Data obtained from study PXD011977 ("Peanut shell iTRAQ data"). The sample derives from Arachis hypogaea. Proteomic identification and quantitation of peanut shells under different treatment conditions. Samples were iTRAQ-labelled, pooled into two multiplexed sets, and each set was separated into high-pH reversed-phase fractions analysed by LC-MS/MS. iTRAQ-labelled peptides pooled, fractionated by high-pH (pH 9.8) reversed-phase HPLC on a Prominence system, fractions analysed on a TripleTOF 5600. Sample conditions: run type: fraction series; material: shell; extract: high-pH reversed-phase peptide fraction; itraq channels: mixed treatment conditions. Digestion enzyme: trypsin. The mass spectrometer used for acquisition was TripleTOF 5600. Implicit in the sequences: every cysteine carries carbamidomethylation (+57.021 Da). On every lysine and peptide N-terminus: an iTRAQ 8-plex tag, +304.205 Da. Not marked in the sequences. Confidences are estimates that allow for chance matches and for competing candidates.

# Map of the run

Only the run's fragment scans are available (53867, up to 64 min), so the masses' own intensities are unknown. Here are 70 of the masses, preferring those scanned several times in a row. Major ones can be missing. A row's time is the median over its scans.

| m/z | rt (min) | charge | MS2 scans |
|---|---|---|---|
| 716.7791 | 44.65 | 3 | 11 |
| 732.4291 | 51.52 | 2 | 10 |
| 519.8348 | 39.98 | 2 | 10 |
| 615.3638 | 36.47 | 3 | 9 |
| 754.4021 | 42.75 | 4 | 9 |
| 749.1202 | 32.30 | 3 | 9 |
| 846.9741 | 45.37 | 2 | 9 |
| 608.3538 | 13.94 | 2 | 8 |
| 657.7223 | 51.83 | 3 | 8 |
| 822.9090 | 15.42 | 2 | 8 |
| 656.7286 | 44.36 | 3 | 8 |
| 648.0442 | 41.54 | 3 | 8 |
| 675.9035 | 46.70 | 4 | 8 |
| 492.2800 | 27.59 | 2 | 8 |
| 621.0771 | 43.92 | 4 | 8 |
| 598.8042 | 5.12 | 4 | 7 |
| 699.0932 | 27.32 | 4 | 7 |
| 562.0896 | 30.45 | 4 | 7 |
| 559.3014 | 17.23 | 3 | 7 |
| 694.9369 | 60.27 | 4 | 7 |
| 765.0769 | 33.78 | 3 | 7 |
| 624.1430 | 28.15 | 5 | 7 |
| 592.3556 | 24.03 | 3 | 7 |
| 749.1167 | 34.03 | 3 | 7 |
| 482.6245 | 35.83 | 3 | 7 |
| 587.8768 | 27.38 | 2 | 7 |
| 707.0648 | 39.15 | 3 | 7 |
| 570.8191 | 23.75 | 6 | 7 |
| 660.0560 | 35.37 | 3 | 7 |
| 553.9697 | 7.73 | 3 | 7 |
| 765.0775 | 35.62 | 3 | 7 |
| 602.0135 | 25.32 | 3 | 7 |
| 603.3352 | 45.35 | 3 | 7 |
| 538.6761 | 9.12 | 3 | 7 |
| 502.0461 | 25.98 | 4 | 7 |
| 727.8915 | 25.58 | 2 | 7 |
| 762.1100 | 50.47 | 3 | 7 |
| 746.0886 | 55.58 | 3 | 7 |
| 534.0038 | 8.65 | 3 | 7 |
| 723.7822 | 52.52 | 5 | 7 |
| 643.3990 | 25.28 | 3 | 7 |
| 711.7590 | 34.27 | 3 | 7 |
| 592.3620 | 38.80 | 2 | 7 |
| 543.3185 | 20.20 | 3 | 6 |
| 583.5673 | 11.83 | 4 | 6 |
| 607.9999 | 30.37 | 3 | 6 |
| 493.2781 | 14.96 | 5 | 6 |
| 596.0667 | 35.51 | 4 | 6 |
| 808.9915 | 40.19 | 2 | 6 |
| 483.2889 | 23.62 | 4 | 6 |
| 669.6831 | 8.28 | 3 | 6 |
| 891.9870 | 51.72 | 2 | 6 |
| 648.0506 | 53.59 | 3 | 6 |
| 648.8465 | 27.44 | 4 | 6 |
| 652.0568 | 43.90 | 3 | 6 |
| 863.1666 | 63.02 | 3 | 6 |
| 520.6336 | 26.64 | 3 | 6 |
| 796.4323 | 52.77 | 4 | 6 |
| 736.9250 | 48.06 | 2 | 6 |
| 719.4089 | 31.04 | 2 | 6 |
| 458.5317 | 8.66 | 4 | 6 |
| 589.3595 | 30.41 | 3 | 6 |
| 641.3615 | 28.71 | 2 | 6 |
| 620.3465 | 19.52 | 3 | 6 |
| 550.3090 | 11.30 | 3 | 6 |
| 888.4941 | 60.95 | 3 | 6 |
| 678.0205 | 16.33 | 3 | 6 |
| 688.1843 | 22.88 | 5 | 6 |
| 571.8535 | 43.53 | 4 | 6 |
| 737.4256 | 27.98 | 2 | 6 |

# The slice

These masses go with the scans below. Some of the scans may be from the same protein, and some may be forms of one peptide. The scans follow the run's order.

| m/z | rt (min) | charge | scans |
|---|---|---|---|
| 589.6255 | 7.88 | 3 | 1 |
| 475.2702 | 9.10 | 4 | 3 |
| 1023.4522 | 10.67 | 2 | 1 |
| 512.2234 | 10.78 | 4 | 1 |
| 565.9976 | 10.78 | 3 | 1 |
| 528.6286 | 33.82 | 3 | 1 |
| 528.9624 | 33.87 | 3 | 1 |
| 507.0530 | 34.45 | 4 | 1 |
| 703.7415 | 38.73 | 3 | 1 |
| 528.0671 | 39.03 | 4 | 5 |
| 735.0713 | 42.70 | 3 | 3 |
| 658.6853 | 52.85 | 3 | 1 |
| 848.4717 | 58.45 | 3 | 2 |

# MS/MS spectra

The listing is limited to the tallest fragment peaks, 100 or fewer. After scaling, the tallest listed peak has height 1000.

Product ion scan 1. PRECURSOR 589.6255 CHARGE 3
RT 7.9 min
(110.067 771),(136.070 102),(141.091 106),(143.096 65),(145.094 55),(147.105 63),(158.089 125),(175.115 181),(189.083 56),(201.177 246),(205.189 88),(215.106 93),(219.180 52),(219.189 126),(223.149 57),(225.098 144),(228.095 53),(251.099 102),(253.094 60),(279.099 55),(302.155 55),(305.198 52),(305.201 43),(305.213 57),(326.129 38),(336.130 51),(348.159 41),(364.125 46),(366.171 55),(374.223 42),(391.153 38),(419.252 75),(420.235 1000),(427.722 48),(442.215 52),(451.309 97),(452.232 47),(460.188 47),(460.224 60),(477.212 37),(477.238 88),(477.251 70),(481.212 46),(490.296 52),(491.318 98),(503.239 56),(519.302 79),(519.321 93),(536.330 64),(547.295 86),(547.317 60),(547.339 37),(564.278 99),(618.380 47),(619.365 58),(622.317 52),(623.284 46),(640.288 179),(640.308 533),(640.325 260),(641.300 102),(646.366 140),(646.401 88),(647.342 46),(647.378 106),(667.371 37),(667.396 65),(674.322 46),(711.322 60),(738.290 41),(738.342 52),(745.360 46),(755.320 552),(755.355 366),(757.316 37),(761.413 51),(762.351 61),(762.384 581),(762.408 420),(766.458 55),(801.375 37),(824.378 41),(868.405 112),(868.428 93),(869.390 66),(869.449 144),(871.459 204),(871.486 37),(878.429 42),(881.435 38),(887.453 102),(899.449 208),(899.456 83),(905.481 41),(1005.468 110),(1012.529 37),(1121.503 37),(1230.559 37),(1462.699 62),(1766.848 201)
Labelled peaks: 175.12 -> y(1) +R | 477.24 -> y(5) | 640.31 -> y(6) +Y | 755.32 -> y(7) +D | 868.41 -> y(8) +I | 1005.47 -> y(9) +H | 503.24 -> y(9)²⁺ | 420.24 -> b(1) +D | 519.30 -> b(2) +V | 762.38 -> b(4) +QD | 899.45 -> b(5) +H | 1012.53 -> b(6) +I | 564.28 -> b(7)²⁺ +D | 674.32 -> b(9)²⁺ +YG | 158.09 -> y(1)-NH3 | 623.28 -> y(6)-NH3 | 738.29 -> y(7)-NH3 | 1230.56 -> y(11)-H2O | 745.36 -> b(4)-NH3 | 881.44 -> b(5)-H2O | 491.32 -> a(2) | 619.37 -> a(3) | 1766.85 -> prec | 366.17 -> internal DHI
Peptide call: DVQDHIDYGTSGR
Certainty: firm
Protein: alanine--glyoxylate transaminase (Ahy_A03g011931, A0A445DS99)

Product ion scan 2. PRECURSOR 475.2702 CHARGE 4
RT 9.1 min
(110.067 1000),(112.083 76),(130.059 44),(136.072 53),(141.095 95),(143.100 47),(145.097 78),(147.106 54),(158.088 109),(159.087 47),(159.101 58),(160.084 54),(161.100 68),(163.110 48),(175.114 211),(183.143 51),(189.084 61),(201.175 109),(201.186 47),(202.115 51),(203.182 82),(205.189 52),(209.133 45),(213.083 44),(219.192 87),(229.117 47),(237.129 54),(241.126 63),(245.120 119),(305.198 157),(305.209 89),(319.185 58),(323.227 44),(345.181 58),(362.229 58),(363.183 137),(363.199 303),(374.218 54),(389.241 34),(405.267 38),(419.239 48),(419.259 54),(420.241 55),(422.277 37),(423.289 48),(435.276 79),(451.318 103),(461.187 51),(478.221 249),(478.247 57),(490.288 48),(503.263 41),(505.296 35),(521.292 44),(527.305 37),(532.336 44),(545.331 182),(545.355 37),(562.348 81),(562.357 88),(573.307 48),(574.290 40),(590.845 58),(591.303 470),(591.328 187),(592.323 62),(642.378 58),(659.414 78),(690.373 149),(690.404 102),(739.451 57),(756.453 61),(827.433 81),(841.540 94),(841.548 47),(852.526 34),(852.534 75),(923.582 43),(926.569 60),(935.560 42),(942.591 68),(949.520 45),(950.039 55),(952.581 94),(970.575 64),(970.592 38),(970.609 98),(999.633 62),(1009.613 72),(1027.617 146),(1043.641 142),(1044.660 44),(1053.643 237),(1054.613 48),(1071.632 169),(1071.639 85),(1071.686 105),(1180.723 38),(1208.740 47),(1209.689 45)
Labelled peaks: 363.20 -> y(3) +TSR | 478.22 -> y(4) +D | 591.30 -> y(5) +L | 690.37 -> y(6) +V | 827.43 -> y(7) +H | 562.36 -> b(2) +TR | 659.41 -> b(3) +P | 756.45 -> b(4) +P | 435.28 -> b(5)²⁺ +I | 970.59 -> b(6) +T | 1071.64 -> b(7) +T | 245.12 -> y(2)-NH3 | 345.18 -> y(3)-H2O | 545.33 -> b(2)-NH3 | 642.38 -> b(3)-NH3 | 852.53 -> b(5)-NH3 | 952.58 -> b(6)-H2O | 1054.61 -> b(7)-NH3 | 942.59 -> a(6) | 1043.64 -> a(7) | 305.21 -> intact tag
Peptide call: TRPPITTHVLDTSR
Certainty: firm
Protein: Uncharacterized protein (Ahy_A09g045891, A0A445BNG5)

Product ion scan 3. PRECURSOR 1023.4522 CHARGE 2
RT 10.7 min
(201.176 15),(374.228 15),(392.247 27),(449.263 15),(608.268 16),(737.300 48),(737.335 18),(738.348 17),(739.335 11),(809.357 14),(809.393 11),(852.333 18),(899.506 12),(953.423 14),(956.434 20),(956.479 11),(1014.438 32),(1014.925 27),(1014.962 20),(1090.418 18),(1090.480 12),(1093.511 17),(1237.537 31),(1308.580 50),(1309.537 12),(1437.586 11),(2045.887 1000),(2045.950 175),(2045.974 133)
Labelled peaks: 608.27 -> y(4) | 737.30 -> y(5) +E | 852.33 -> y(6) +D | 1437.59 -> y(11) | 392.25 -> b(1) +S | 449.26 -> b(2) +G | 738.35 -> b(4) +CE | 956.43 -> b(6) +AF | 1093.51 -> b(7) +H | 1014.44 -> prec-H2O²⁺ | 1014.93 -> prec-NH3²⁺ | 2045.89 -> prec
Peptide call: SGCEAFHTDELCCR
Certainty: good
Protein: Osmotin-like protein (Ahy_B03g068399, A0A445A9V2)

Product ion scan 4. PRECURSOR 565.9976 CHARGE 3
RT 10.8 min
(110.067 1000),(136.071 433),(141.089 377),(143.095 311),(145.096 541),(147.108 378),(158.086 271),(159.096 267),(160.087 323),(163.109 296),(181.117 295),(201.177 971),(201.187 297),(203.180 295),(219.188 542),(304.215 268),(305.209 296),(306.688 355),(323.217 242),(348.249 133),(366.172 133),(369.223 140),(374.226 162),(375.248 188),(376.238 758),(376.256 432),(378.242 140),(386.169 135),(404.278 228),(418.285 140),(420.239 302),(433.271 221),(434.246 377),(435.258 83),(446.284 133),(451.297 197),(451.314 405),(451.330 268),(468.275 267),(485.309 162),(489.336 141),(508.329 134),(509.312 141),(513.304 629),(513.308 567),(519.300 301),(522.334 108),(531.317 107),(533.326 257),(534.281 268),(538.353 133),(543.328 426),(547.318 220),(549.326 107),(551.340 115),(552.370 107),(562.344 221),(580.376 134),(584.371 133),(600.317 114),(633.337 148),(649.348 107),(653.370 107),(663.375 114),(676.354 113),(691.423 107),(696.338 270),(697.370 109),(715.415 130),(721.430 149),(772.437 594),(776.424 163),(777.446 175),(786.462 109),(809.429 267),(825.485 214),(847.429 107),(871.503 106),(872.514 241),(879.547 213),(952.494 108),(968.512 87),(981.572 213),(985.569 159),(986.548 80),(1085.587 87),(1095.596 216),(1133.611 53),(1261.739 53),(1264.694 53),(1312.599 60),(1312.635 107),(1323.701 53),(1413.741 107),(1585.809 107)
Labelled peaks: 543.33 -> y(5) | 715.42 -> y(7) +AT | 772.44 -> y(8) +G | 871.50 -> y(9) +V | 376.26 -> b(1) +A | 513.31 -> b(2) +H | 306.69 -> b(3)²⁺ +V | 825.49 -> b(5) +VN | 981.57 -> b(7) +VG | 968.51 -> y(10)-NH3 | 348.25 -> a(1) | 485.31 -> a(2) | 584.37 -> a(3)
Peptide call: AHVVNVGATPGLTR
Certainty: fair
Protein: CP-type G domain-containing protein (Ahy_B09g099618, A0A444XU96), if the peptide is right

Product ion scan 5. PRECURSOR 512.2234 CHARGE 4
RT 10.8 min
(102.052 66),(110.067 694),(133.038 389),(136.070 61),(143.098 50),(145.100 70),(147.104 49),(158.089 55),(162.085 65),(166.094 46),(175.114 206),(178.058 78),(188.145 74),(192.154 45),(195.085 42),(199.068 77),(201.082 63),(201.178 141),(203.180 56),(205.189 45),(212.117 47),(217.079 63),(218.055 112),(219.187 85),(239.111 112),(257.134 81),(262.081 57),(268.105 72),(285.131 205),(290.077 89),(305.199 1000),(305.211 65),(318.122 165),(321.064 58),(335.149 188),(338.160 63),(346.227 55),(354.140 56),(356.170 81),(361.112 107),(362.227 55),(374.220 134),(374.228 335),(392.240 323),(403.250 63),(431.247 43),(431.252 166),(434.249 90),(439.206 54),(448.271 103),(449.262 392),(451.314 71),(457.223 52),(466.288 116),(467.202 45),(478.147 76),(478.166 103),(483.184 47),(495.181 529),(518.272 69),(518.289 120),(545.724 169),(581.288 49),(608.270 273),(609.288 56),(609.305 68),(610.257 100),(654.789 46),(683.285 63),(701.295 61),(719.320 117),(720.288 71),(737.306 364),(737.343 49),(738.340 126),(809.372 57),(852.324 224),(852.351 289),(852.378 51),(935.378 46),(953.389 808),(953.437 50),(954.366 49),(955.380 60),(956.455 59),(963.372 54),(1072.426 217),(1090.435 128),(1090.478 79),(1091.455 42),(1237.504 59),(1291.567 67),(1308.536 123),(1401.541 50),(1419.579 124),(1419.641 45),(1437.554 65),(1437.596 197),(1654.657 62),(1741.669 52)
The same neutral mass as scan 3, at another charge and at about the same time. The peaks in common include scan 3's b(1), b(2), b(4), b(6), y(4), y(5), y(6) and y(11).
Labelled peaks: 335.15 -> y(2) +CR | 495.18 -> y(3) +C | 608.27 -> y(4) +L | 737.31 -> y(5) +E | 852.32 -> y(6) +D | 953.39 -> y(7) +T | 1090.44 -> y(8) +H | 545.72 -> y(8)²⁺ | 1237.50 -> y(9) +F | 1308.54 -> y(10) +A | 654.79 -> y(10)²⁺ | 1437.60 -> y(11) +E | 1654.66 -> y(13) +GC | 392.24 -> b(1) +S | 449.26 -> b(2) +G | 609.31 -> b(3) +C | 738.34 -> b(4) +E | 809.37 -> b(5) +A | 956.46 -> b(6) +F | 318.12 -> y(2)-NH3 | 478.15 -> y(3)-NH3 | 720.29 -> y(5)-NH3 | 935.38 -> y(7)-H2O | 1072.43 -> y(8)-H2O | 610.26 -> y(9)-H2O²⁺ | 1419.58 -> y(11)-H2O | 431.25 -> b(2)-H2O | 1291.57 -> b(9)-H2O | 354.14 -> internal HTD | 356.17 -> internal AFH | 483.18 -> internal HTDE | 305.21 -> intact tag
Peptide call: SGCEAFHTDELCCR
Certainty: firm
Protein: Osmotin-like protein (Ahy_B03g068399, A0A445A9V2)

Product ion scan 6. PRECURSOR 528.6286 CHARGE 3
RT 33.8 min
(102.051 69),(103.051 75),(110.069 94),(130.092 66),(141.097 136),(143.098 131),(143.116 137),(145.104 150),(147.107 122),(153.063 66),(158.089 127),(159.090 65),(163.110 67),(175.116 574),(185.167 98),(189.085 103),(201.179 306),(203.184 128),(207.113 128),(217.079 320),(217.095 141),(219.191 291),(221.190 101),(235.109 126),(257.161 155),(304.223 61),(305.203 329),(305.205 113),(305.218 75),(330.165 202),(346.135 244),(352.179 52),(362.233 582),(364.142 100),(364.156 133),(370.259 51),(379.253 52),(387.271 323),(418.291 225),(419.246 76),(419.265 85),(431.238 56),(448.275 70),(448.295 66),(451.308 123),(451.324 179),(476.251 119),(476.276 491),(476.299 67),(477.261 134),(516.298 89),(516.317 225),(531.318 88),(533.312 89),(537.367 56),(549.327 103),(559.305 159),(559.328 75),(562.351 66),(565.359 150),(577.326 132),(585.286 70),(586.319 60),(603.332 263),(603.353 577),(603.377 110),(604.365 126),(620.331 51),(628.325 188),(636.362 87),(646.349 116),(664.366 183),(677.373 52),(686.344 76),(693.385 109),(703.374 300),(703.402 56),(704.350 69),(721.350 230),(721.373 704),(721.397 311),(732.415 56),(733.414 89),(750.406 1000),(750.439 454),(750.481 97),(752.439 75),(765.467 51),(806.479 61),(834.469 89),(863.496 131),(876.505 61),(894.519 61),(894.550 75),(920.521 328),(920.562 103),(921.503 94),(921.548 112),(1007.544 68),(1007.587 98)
Labelled peaks: 175.12 -> y(1) +R | 387.27 -> y(3) +LV | 516.32 -> y(4) +E | 603.35 -> y(5) +S | 750.41 -> y(6) +F | 863.50 -> y(7) +I | 920.52 -> y(8) +G | 1007.54 -> y(9) +S | 362.23 -> b(1) +G | 476.28 -> b(2) +N | 577.33 -> b(3) +T | 664.37 -> b(4) +S | 721.37 -> b(5) +G | 834.47 -> b(6) +I | 158.09 -> y(1)-NH3 | 257.16 -> y(2)-NH3 | 586.32 -> y(5)-NH3 | 732.42 -> y(6)-H2O | 559.31 -> b(3)-H2O | 646.35 -> b(4)-H2O | 703.37 -> b(5)-H2O | 704.35 -> b(5)-NH3 | 448.28 -> a(2) | 549.33 -> a(3) | 636.36 -> a(4) | 693.39 -> a(5) | 207.11 -> internal FS-CO | 217.10 -> internal FS-H2O | 235.11 -> internal FS | 330.17 -> internal SEL
Peptide call: GNTSGIFSELVR
Certainty: firm
Protein: SGNH hydrolase-type esterase domain-containing protein (Ahy_B10g102664, A0A444X297)

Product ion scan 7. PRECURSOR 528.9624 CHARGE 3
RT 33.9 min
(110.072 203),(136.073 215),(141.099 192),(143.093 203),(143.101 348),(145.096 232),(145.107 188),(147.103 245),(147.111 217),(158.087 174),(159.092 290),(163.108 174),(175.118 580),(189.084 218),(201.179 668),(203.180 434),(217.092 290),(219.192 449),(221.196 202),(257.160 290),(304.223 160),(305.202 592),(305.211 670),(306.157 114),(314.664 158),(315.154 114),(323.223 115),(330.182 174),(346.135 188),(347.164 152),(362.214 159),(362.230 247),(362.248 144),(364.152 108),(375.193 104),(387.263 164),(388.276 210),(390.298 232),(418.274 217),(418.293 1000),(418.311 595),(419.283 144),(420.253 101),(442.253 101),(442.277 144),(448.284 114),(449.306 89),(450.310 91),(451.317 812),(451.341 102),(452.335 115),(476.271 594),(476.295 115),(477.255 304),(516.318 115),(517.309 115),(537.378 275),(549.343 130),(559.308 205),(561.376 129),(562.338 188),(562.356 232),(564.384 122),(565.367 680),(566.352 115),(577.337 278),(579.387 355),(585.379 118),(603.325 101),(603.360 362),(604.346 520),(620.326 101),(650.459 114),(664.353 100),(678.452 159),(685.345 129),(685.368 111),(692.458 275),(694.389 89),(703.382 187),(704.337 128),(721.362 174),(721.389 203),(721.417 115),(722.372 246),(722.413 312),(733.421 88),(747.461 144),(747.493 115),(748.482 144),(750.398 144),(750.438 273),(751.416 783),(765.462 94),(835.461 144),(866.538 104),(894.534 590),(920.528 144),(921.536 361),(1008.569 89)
Labelled peaks: 175.12 -> y(1) +R | 516.32 -> y(4) +ELV | 920.53 -> y(8) | 362.23 -> b(1) +G | 476.27 -> b(2) +N | 664.35 -> b(4) +TS | 721.39 -> b(5) +G | 257.16 -> y(2)-NH3 | 559.31 -> b(3)-H2O | 448.28 -> a(2) | 305.21 -> intact tag | 921.54 -> y(8)+i
Peptide call: GNTSGIFSELVR selected as M+1
Certainty: tentative
Protein: SGNH hydrolase-type esterase domain-containing protein (Ahy_B10g102664, A0A444X297), if the peptide is right

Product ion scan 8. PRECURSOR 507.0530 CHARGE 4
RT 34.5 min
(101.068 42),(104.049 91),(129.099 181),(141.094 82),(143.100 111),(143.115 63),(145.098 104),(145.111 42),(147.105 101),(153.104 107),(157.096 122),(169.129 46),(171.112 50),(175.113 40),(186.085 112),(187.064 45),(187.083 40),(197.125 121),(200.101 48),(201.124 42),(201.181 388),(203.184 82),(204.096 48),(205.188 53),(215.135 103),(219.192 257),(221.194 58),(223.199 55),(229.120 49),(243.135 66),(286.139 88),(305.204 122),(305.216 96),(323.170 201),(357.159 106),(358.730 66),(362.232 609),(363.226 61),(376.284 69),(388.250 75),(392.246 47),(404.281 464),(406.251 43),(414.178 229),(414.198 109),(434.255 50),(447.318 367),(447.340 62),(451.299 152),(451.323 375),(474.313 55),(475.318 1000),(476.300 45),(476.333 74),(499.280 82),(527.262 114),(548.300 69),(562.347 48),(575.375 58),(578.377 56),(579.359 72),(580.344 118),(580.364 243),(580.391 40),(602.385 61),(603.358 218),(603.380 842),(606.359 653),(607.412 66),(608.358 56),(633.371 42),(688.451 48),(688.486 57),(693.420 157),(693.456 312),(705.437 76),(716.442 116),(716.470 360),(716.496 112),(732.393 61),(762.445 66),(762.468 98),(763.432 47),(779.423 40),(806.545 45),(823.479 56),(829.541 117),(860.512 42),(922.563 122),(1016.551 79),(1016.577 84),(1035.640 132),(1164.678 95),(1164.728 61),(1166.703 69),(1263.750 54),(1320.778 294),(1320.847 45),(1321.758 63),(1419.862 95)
Labelled peaks: 451.32 -> y(1) +K | 607.41 -> y(2) +R | 823.48 -> y(4) +TD | 922.56 -> y(5) +V | 1035.64 -> y(6) +L | 1164.68 -> y(7) +E | 1263.75 -> y(8) +V | 1320.78 -> y(9) +G | 1419.86 -> y(10) +V | 362.23 -> b(1) +G | 475.32 -> b(2) +L | 606.36 -> b(3) +M | 705.44 -> b(4) +V | 762.45 -> b(5) +G | 779.42 -> b(12)-NH3²⁺ | 447.32 -> a(2) | 286.14 -> internal GVE
Peptide call: GLMVGVELVTDRK
Certainty: firm
Protein: alanine--glyoxylate transaminase (Ahy_A03g011931, A0A445DS99)

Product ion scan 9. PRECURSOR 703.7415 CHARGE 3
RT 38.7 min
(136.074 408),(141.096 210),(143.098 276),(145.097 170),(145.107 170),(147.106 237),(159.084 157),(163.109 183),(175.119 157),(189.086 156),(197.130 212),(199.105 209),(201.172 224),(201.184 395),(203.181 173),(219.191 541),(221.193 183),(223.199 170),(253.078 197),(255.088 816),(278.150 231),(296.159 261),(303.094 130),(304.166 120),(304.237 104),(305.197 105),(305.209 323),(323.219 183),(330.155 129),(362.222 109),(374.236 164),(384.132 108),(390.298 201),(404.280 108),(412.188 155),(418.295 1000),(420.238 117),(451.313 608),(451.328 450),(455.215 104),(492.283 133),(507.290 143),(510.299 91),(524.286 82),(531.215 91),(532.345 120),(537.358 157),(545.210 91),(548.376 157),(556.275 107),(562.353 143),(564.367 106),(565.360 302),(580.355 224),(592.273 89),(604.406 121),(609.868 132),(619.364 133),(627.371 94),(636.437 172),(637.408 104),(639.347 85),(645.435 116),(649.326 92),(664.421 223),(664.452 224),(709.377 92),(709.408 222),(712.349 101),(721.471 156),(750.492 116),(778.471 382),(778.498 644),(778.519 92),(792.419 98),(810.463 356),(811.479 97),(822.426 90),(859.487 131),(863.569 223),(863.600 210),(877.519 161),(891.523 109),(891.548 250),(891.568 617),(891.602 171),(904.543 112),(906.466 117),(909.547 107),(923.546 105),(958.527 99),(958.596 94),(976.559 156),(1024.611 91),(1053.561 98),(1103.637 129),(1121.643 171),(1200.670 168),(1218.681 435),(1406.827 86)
Labelled peaks: 451.31 -> y(1) +K | 580.36 -> y(2) +E | 709.41 -> y(3) +E | 810.46 -> y(4) +T | 923.55 -> y(5) +L | 1121.64 -> y(7) +PT | 1218.68 -> y(8) +P | 418.30 -> b(1) +I | 565.36 -> b(2) +F | 664.42 -> b(3) +V | 778.47 -> b(5) +GG | 891.57 -> b(6) +L | 562.35 -> y(2)-H2O | 1103.64 -> y(7)-H2O | 1200.67 -> y(8)-H2O | 390.30 -> a(1) | 537.36 -> a(2) | 636.44 -> a(3) | 278.15 -> internal PPT-H2O | 296.16 -> internal PPT | 304.17 -> internal FVG | 305.21 -> intact tag
Peptide call: IFVGGLPPTLTEEK
Certainty: good
Protein: RRM domain-containing protein (Ahy_A09g043050, A0A445BHD0)

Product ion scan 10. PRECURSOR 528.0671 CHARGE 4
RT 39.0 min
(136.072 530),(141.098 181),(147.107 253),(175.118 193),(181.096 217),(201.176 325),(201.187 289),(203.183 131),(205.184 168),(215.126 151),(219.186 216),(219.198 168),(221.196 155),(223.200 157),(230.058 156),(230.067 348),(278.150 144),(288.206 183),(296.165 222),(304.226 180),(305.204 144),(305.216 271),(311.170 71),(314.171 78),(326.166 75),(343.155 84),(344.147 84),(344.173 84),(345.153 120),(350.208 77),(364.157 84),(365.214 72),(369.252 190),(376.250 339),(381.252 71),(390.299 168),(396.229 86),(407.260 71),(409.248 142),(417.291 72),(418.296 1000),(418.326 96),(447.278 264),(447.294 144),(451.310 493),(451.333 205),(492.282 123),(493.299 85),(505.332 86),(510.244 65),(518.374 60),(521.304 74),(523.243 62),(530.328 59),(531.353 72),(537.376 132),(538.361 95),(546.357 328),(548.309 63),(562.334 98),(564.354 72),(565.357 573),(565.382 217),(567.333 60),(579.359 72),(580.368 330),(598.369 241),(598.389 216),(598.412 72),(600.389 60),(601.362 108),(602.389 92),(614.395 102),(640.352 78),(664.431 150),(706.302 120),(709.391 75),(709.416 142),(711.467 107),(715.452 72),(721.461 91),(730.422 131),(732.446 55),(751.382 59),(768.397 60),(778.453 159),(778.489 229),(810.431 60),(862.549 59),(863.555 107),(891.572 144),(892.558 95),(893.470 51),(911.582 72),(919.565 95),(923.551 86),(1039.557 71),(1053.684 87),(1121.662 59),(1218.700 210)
The same neutral mass as scan 9, at another charge and at about the same time. Shared peaks include that scan's b(5), b(6), y(1), y(2), y(3), y(5), y(7) and y(8).
Labelled peaks: 451.31 -> y(1) +K | 580.37 -> y(2) +E | 709.39 -> y(3) +E | 923.55 -> y(5) +LT | 1121.66 -> y(7) +PT | 1218.70 -> y(8) +P | 418.30 -> b(1) +I | 565.36 -> b(2) +F | 664.43 -> b(3) +V | 721.46 -> b(4) +G | 778.49 -> b(5) +G | 891.57 -> b(6) +L | 390.30 -> a(1) | 537.38 -> a(2) | 278.15 -> internal PPT-H2O | 296.17 -> internal PPT | 409.25 -> internal LPPT | 305.22 -> intact tag
Peptide call: IFVGGLPPTLTEEK
Certainty: firm
Protein: RRM domain-containing protein (Ahy_A09g043050, A0A445BHD0)

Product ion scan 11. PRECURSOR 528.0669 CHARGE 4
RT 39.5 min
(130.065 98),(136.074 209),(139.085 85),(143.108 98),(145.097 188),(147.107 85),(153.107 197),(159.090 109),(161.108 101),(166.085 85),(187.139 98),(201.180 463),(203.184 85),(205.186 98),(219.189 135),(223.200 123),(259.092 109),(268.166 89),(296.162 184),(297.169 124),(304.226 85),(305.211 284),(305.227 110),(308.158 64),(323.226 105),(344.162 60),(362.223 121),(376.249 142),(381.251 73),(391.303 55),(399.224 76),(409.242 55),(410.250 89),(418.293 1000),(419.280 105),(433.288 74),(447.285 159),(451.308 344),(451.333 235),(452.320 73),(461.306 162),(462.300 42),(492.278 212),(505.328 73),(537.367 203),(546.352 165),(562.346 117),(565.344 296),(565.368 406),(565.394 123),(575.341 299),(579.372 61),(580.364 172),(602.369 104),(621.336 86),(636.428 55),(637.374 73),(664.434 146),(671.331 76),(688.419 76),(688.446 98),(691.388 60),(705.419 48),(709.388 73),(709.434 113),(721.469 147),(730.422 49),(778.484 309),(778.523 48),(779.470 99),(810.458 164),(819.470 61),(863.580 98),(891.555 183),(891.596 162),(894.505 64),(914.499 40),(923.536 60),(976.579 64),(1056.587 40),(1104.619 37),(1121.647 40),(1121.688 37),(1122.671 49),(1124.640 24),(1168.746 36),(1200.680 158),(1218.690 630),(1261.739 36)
Same precursor as scan 10 and at about the same time. Shared peaks include scan 10's b(3), b(4), b(5), b(6), y(2), y(5), y(7) and y(8).
Labelled peaks: 580.36 -> y(2) +EK | 810.46 -> y(4) +TE | 923.54 -> y(5) +L | 1121.65 -> y(7) +PT | 1218.69 -> y(8) +P | 418.29 -> b(1) +I | 565.37 -> b(2) +F | 664.43 -> b(3) +V | 721.47 -> b(4) +G | 778.48 -> b(5) +G | 891.56 -> b(6) +L | 562.35 -> y(2)-H2O | 691.39 -> y(3)-H2O | 1104.62 -> y(7)-NH3 | 1200.68 -> y(8)-H2O | 537.37 -> a(2) | 636.43 -> a(3) | 268.17 -> internal GLP | 296.16 -> internal PPT | 671.33 -> internal PTLTEE | 305.21 -> intact tag
Peptide call: IFVGGLPPTLTEEK
Certainty: firm
Protein: RRM domain-containing protein (Ahy_A09g043050, A0A445BHD0)

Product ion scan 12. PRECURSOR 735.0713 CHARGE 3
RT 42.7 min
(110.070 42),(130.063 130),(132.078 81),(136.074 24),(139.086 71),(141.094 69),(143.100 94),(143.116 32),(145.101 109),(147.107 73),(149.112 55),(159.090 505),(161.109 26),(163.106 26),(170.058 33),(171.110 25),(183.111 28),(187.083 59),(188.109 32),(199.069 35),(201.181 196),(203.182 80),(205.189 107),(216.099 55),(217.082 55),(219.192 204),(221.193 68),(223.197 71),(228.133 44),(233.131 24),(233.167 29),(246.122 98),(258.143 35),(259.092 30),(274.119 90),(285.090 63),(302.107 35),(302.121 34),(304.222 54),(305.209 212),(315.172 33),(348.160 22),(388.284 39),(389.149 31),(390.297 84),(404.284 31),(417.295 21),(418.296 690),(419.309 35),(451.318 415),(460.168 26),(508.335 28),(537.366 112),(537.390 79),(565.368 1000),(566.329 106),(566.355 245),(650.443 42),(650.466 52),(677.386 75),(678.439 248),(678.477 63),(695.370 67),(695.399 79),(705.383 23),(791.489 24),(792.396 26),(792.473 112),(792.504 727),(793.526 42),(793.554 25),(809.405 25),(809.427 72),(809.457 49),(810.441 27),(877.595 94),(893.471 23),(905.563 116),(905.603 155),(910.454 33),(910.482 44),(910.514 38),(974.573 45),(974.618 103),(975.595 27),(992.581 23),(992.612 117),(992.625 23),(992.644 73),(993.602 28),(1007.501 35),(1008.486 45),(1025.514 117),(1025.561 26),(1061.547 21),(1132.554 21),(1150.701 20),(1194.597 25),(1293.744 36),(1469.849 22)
Labelled peaks: 451.32 -> y(1) +K | 566.36 -> y(2) +D | 695.40 -> y(3) +E | 809.43 -> y(4) +N | 910.48 -> y(5) +T | 1025.51 -> y(6) +D | 418.30 -> b(1) +L | 565.37 -> b(2) +F | 678.44 -> b(3) +I | 792.50 -> b(5) +GG | 905.56 -> b(6) +I | 992.61 -> b(7) +S | 677.39 -> y(3)-H2O | 792.40 -> y(4)-NH3 | 1007.50 -> y(6)-H2O | 1008.49 -> y(6)-NH3 | 390.30 -> a(1) | 537.37 -> a(2) | 650.44 -> a(3) | 216.10 -> internal TN | 217.08 -> internal DT | 228.13 -> internal IGG | 258.14 -> internal GIS | 274.12 -> internal SW | 389.15 -> internal SWD | 460.17 -> internal DTNE | 159.09 -> immonium W
Peptide call: LFIGGISWDTNEDK
Certainty: firm
Protein: RRM domain-containing protein (Ahy_A09g043050, A0A445BHD0)

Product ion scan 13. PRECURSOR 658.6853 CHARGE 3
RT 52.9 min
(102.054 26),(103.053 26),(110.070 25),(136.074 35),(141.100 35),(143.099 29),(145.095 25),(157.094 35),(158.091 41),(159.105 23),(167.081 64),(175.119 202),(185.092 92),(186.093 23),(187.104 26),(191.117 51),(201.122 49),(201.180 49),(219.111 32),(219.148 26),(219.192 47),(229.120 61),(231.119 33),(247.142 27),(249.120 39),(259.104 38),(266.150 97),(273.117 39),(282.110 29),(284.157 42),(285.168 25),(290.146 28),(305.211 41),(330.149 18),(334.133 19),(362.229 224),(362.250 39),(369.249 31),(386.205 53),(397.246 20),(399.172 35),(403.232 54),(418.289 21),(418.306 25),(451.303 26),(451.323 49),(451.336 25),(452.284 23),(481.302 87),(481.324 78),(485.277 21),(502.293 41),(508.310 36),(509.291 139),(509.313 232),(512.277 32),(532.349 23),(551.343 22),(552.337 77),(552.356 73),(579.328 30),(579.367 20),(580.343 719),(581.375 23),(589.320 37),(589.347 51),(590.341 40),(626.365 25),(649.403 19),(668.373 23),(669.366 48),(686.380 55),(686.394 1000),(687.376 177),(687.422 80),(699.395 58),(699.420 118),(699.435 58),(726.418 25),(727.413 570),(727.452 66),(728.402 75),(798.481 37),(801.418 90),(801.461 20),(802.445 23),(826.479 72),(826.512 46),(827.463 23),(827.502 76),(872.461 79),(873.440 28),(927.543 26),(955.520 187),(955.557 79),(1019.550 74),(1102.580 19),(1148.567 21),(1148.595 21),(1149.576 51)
Labelled peaks: 175.12 -> y(1) +R | 290.15 -> y(2) +D | 403.23 -> y(3) +L | 502.29 -> y(4) +V | 589.32 -> y(5) +S | 686.38 -> y(6) +P | 801.42 -> y(7) +D | 872.46 -> y(8) +A | 1148.57 -> y(10) +EF | 362.23 -> b(1) +G | 580.34 -> b(3) +FA | 727.41 -> b(4) +F | 826.48 -> b(5) +V | 955.52 -> b(6) +E | 1102.58 -> b(7) +F | 158.09 -> y(1)-NH3 | 273.12 -> y(2)-NH3 | 386.21 -> y(3)-NH3 | 485.28 -> y(4)-NH3 | 668.37 -> y(6)-H2O | 669.37 -> y(6)-NH3 | 481.30 -> a(2) | 552.34 -> a(3) | 798.48 -> a(5) | 397.25 -> internal PSVL | 102.05 -> immonium E | 305.21 -> intact tag
Peptide call: GFAFVEFADPSVLDR
Certainty: firm
Protein: a variant or close relative of RRM domain-containing protein (Ahy_A09g043050, A0A445BHD0)

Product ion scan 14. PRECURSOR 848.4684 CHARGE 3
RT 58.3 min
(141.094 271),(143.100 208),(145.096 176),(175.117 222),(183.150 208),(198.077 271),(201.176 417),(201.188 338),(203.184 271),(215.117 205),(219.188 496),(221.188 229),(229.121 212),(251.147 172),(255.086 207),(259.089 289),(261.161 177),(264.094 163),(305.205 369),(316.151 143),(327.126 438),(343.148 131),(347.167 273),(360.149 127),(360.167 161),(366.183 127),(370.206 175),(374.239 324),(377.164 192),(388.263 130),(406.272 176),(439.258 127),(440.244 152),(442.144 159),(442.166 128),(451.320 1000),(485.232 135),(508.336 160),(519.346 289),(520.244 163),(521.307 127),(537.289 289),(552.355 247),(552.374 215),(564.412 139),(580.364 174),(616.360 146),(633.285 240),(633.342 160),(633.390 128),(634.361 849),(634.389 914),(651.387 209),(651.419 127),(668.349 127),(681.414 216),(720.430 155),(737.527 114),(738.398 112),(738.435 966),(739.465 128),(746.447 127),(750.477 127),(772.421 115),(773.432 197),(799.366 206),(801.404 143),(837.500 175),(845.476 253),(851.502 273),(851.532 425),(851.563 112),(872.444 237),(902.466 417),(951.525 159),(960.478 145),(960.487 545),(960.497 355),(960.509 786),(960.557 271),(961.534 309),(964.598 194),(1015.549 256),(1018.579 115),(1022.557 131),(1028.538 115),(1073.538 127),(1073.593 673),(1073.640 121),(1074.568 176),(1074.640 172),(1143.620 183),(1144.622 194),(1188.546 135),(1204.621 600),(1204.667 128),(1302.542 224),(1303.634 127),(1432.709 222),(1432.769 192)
Labelled peaks: 451.32 -> y(1) +K | 552.37 -> y(2) +T | 681.41 -> y(3) +E | 738.44 -> y(4) +G | 851.50 -> y(5) +L | 964.60 -> y(6) +I | 519.35 -> b(2) +TI | 634.36 -> b(3) +D | 845.48 -> b(5) +PN | 960.50 -> b(6) +D | 1073.59 -> b(7) +L | 1204.62 -> b(8) +M | 1432.71 -> b(10) +LD | 720.43 -> y(4)-H2O | 616.36 -> b(3)-H2O
Peptide call: TIDPNDLMLDFILGETK
Certainty: firm
Protein: Glycosyltransferase (Ahy_A07g035336, A0A445CDW2)

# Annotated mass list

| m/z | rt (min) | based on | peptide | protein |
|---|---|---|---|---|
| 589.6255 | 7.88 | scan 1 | DVQDHIDYGTSGR | alanine--glyoxylate transaminase (A0A445DS99) |
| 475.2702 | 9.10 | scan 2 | TRPPITTHVLDTSR | Uncharacterized protein (A0A445BNG5) |
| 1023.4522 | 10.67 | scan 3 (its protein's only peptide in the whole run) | SGCEAFHTDELCCR | Osmotin-like protein (A0A445A9V2) (rests on one peptide) |
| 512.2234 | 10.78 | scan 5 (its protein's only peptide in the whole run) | SGCEAFHTDELCCR | Osmotin-like protein (A0A445A9V2) (rests on one peptide) |
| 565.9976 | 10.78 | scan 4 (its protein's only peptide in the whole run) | AHVVNVGATPGLTR (uncertain) | CP-type G domain-containing protein (A0A444XU96), if the peptide is right (rests on one peptide) |
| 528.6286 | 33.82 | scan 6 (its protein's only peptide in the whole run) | GNTSGIFSELVR | SGNH hydrolase-type esterase domain-containing protein (A0A444X297) (rests on one peptide) |
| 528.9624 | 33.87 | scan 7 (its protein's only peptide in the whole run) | GNTSGIFSELVR selected as M+1 (uncertain) | SGNH hydrolase-type esterase domain-containing protein (A0A444X297), if the peptide is right (rests on one peptide) |
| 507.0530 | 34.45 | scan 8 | GLMVGVELVTDRK | alanine--glyoxylate transaminase (A0A445DS99) |
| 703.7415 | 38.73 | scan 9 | IFVGGLPPTLTEEK | RRM domain-containing protein (A0A445BHD0) |
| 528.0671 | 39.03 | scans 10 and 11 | IFVGGLPPTLTEEK | RRM domain-containing protein (A0A445BHD0) |
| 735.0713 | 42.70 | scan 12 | LFIGGISWDTNEDK | RRM domain-containing protein (A0A445BHD0) |
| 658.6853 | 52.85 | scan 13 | GFAFVEFADPSVLDR | a variant or close relative of RRM domain-containing protein (A0A445BHD0) |
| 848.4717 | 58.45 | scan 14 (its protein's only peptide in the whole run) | TIDPNDLMLDFILGETK | Glycosyltransferase (A0A445CDW2) (rests on one peptide) |

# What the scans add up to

- Scans 1 and 8: 2 peptides of alanine--glyoxylate transaminase (Ahy_A03g011931, A0A445DS99). These scans cover residues 240-252 and 406-418 of its 478 residues.
- Scans 9, 10, 11, 12 and 13: 3 peptides of RRM domain-containing protein (Ahy_A09g043050, A0A445BHD0) or of its close relatives.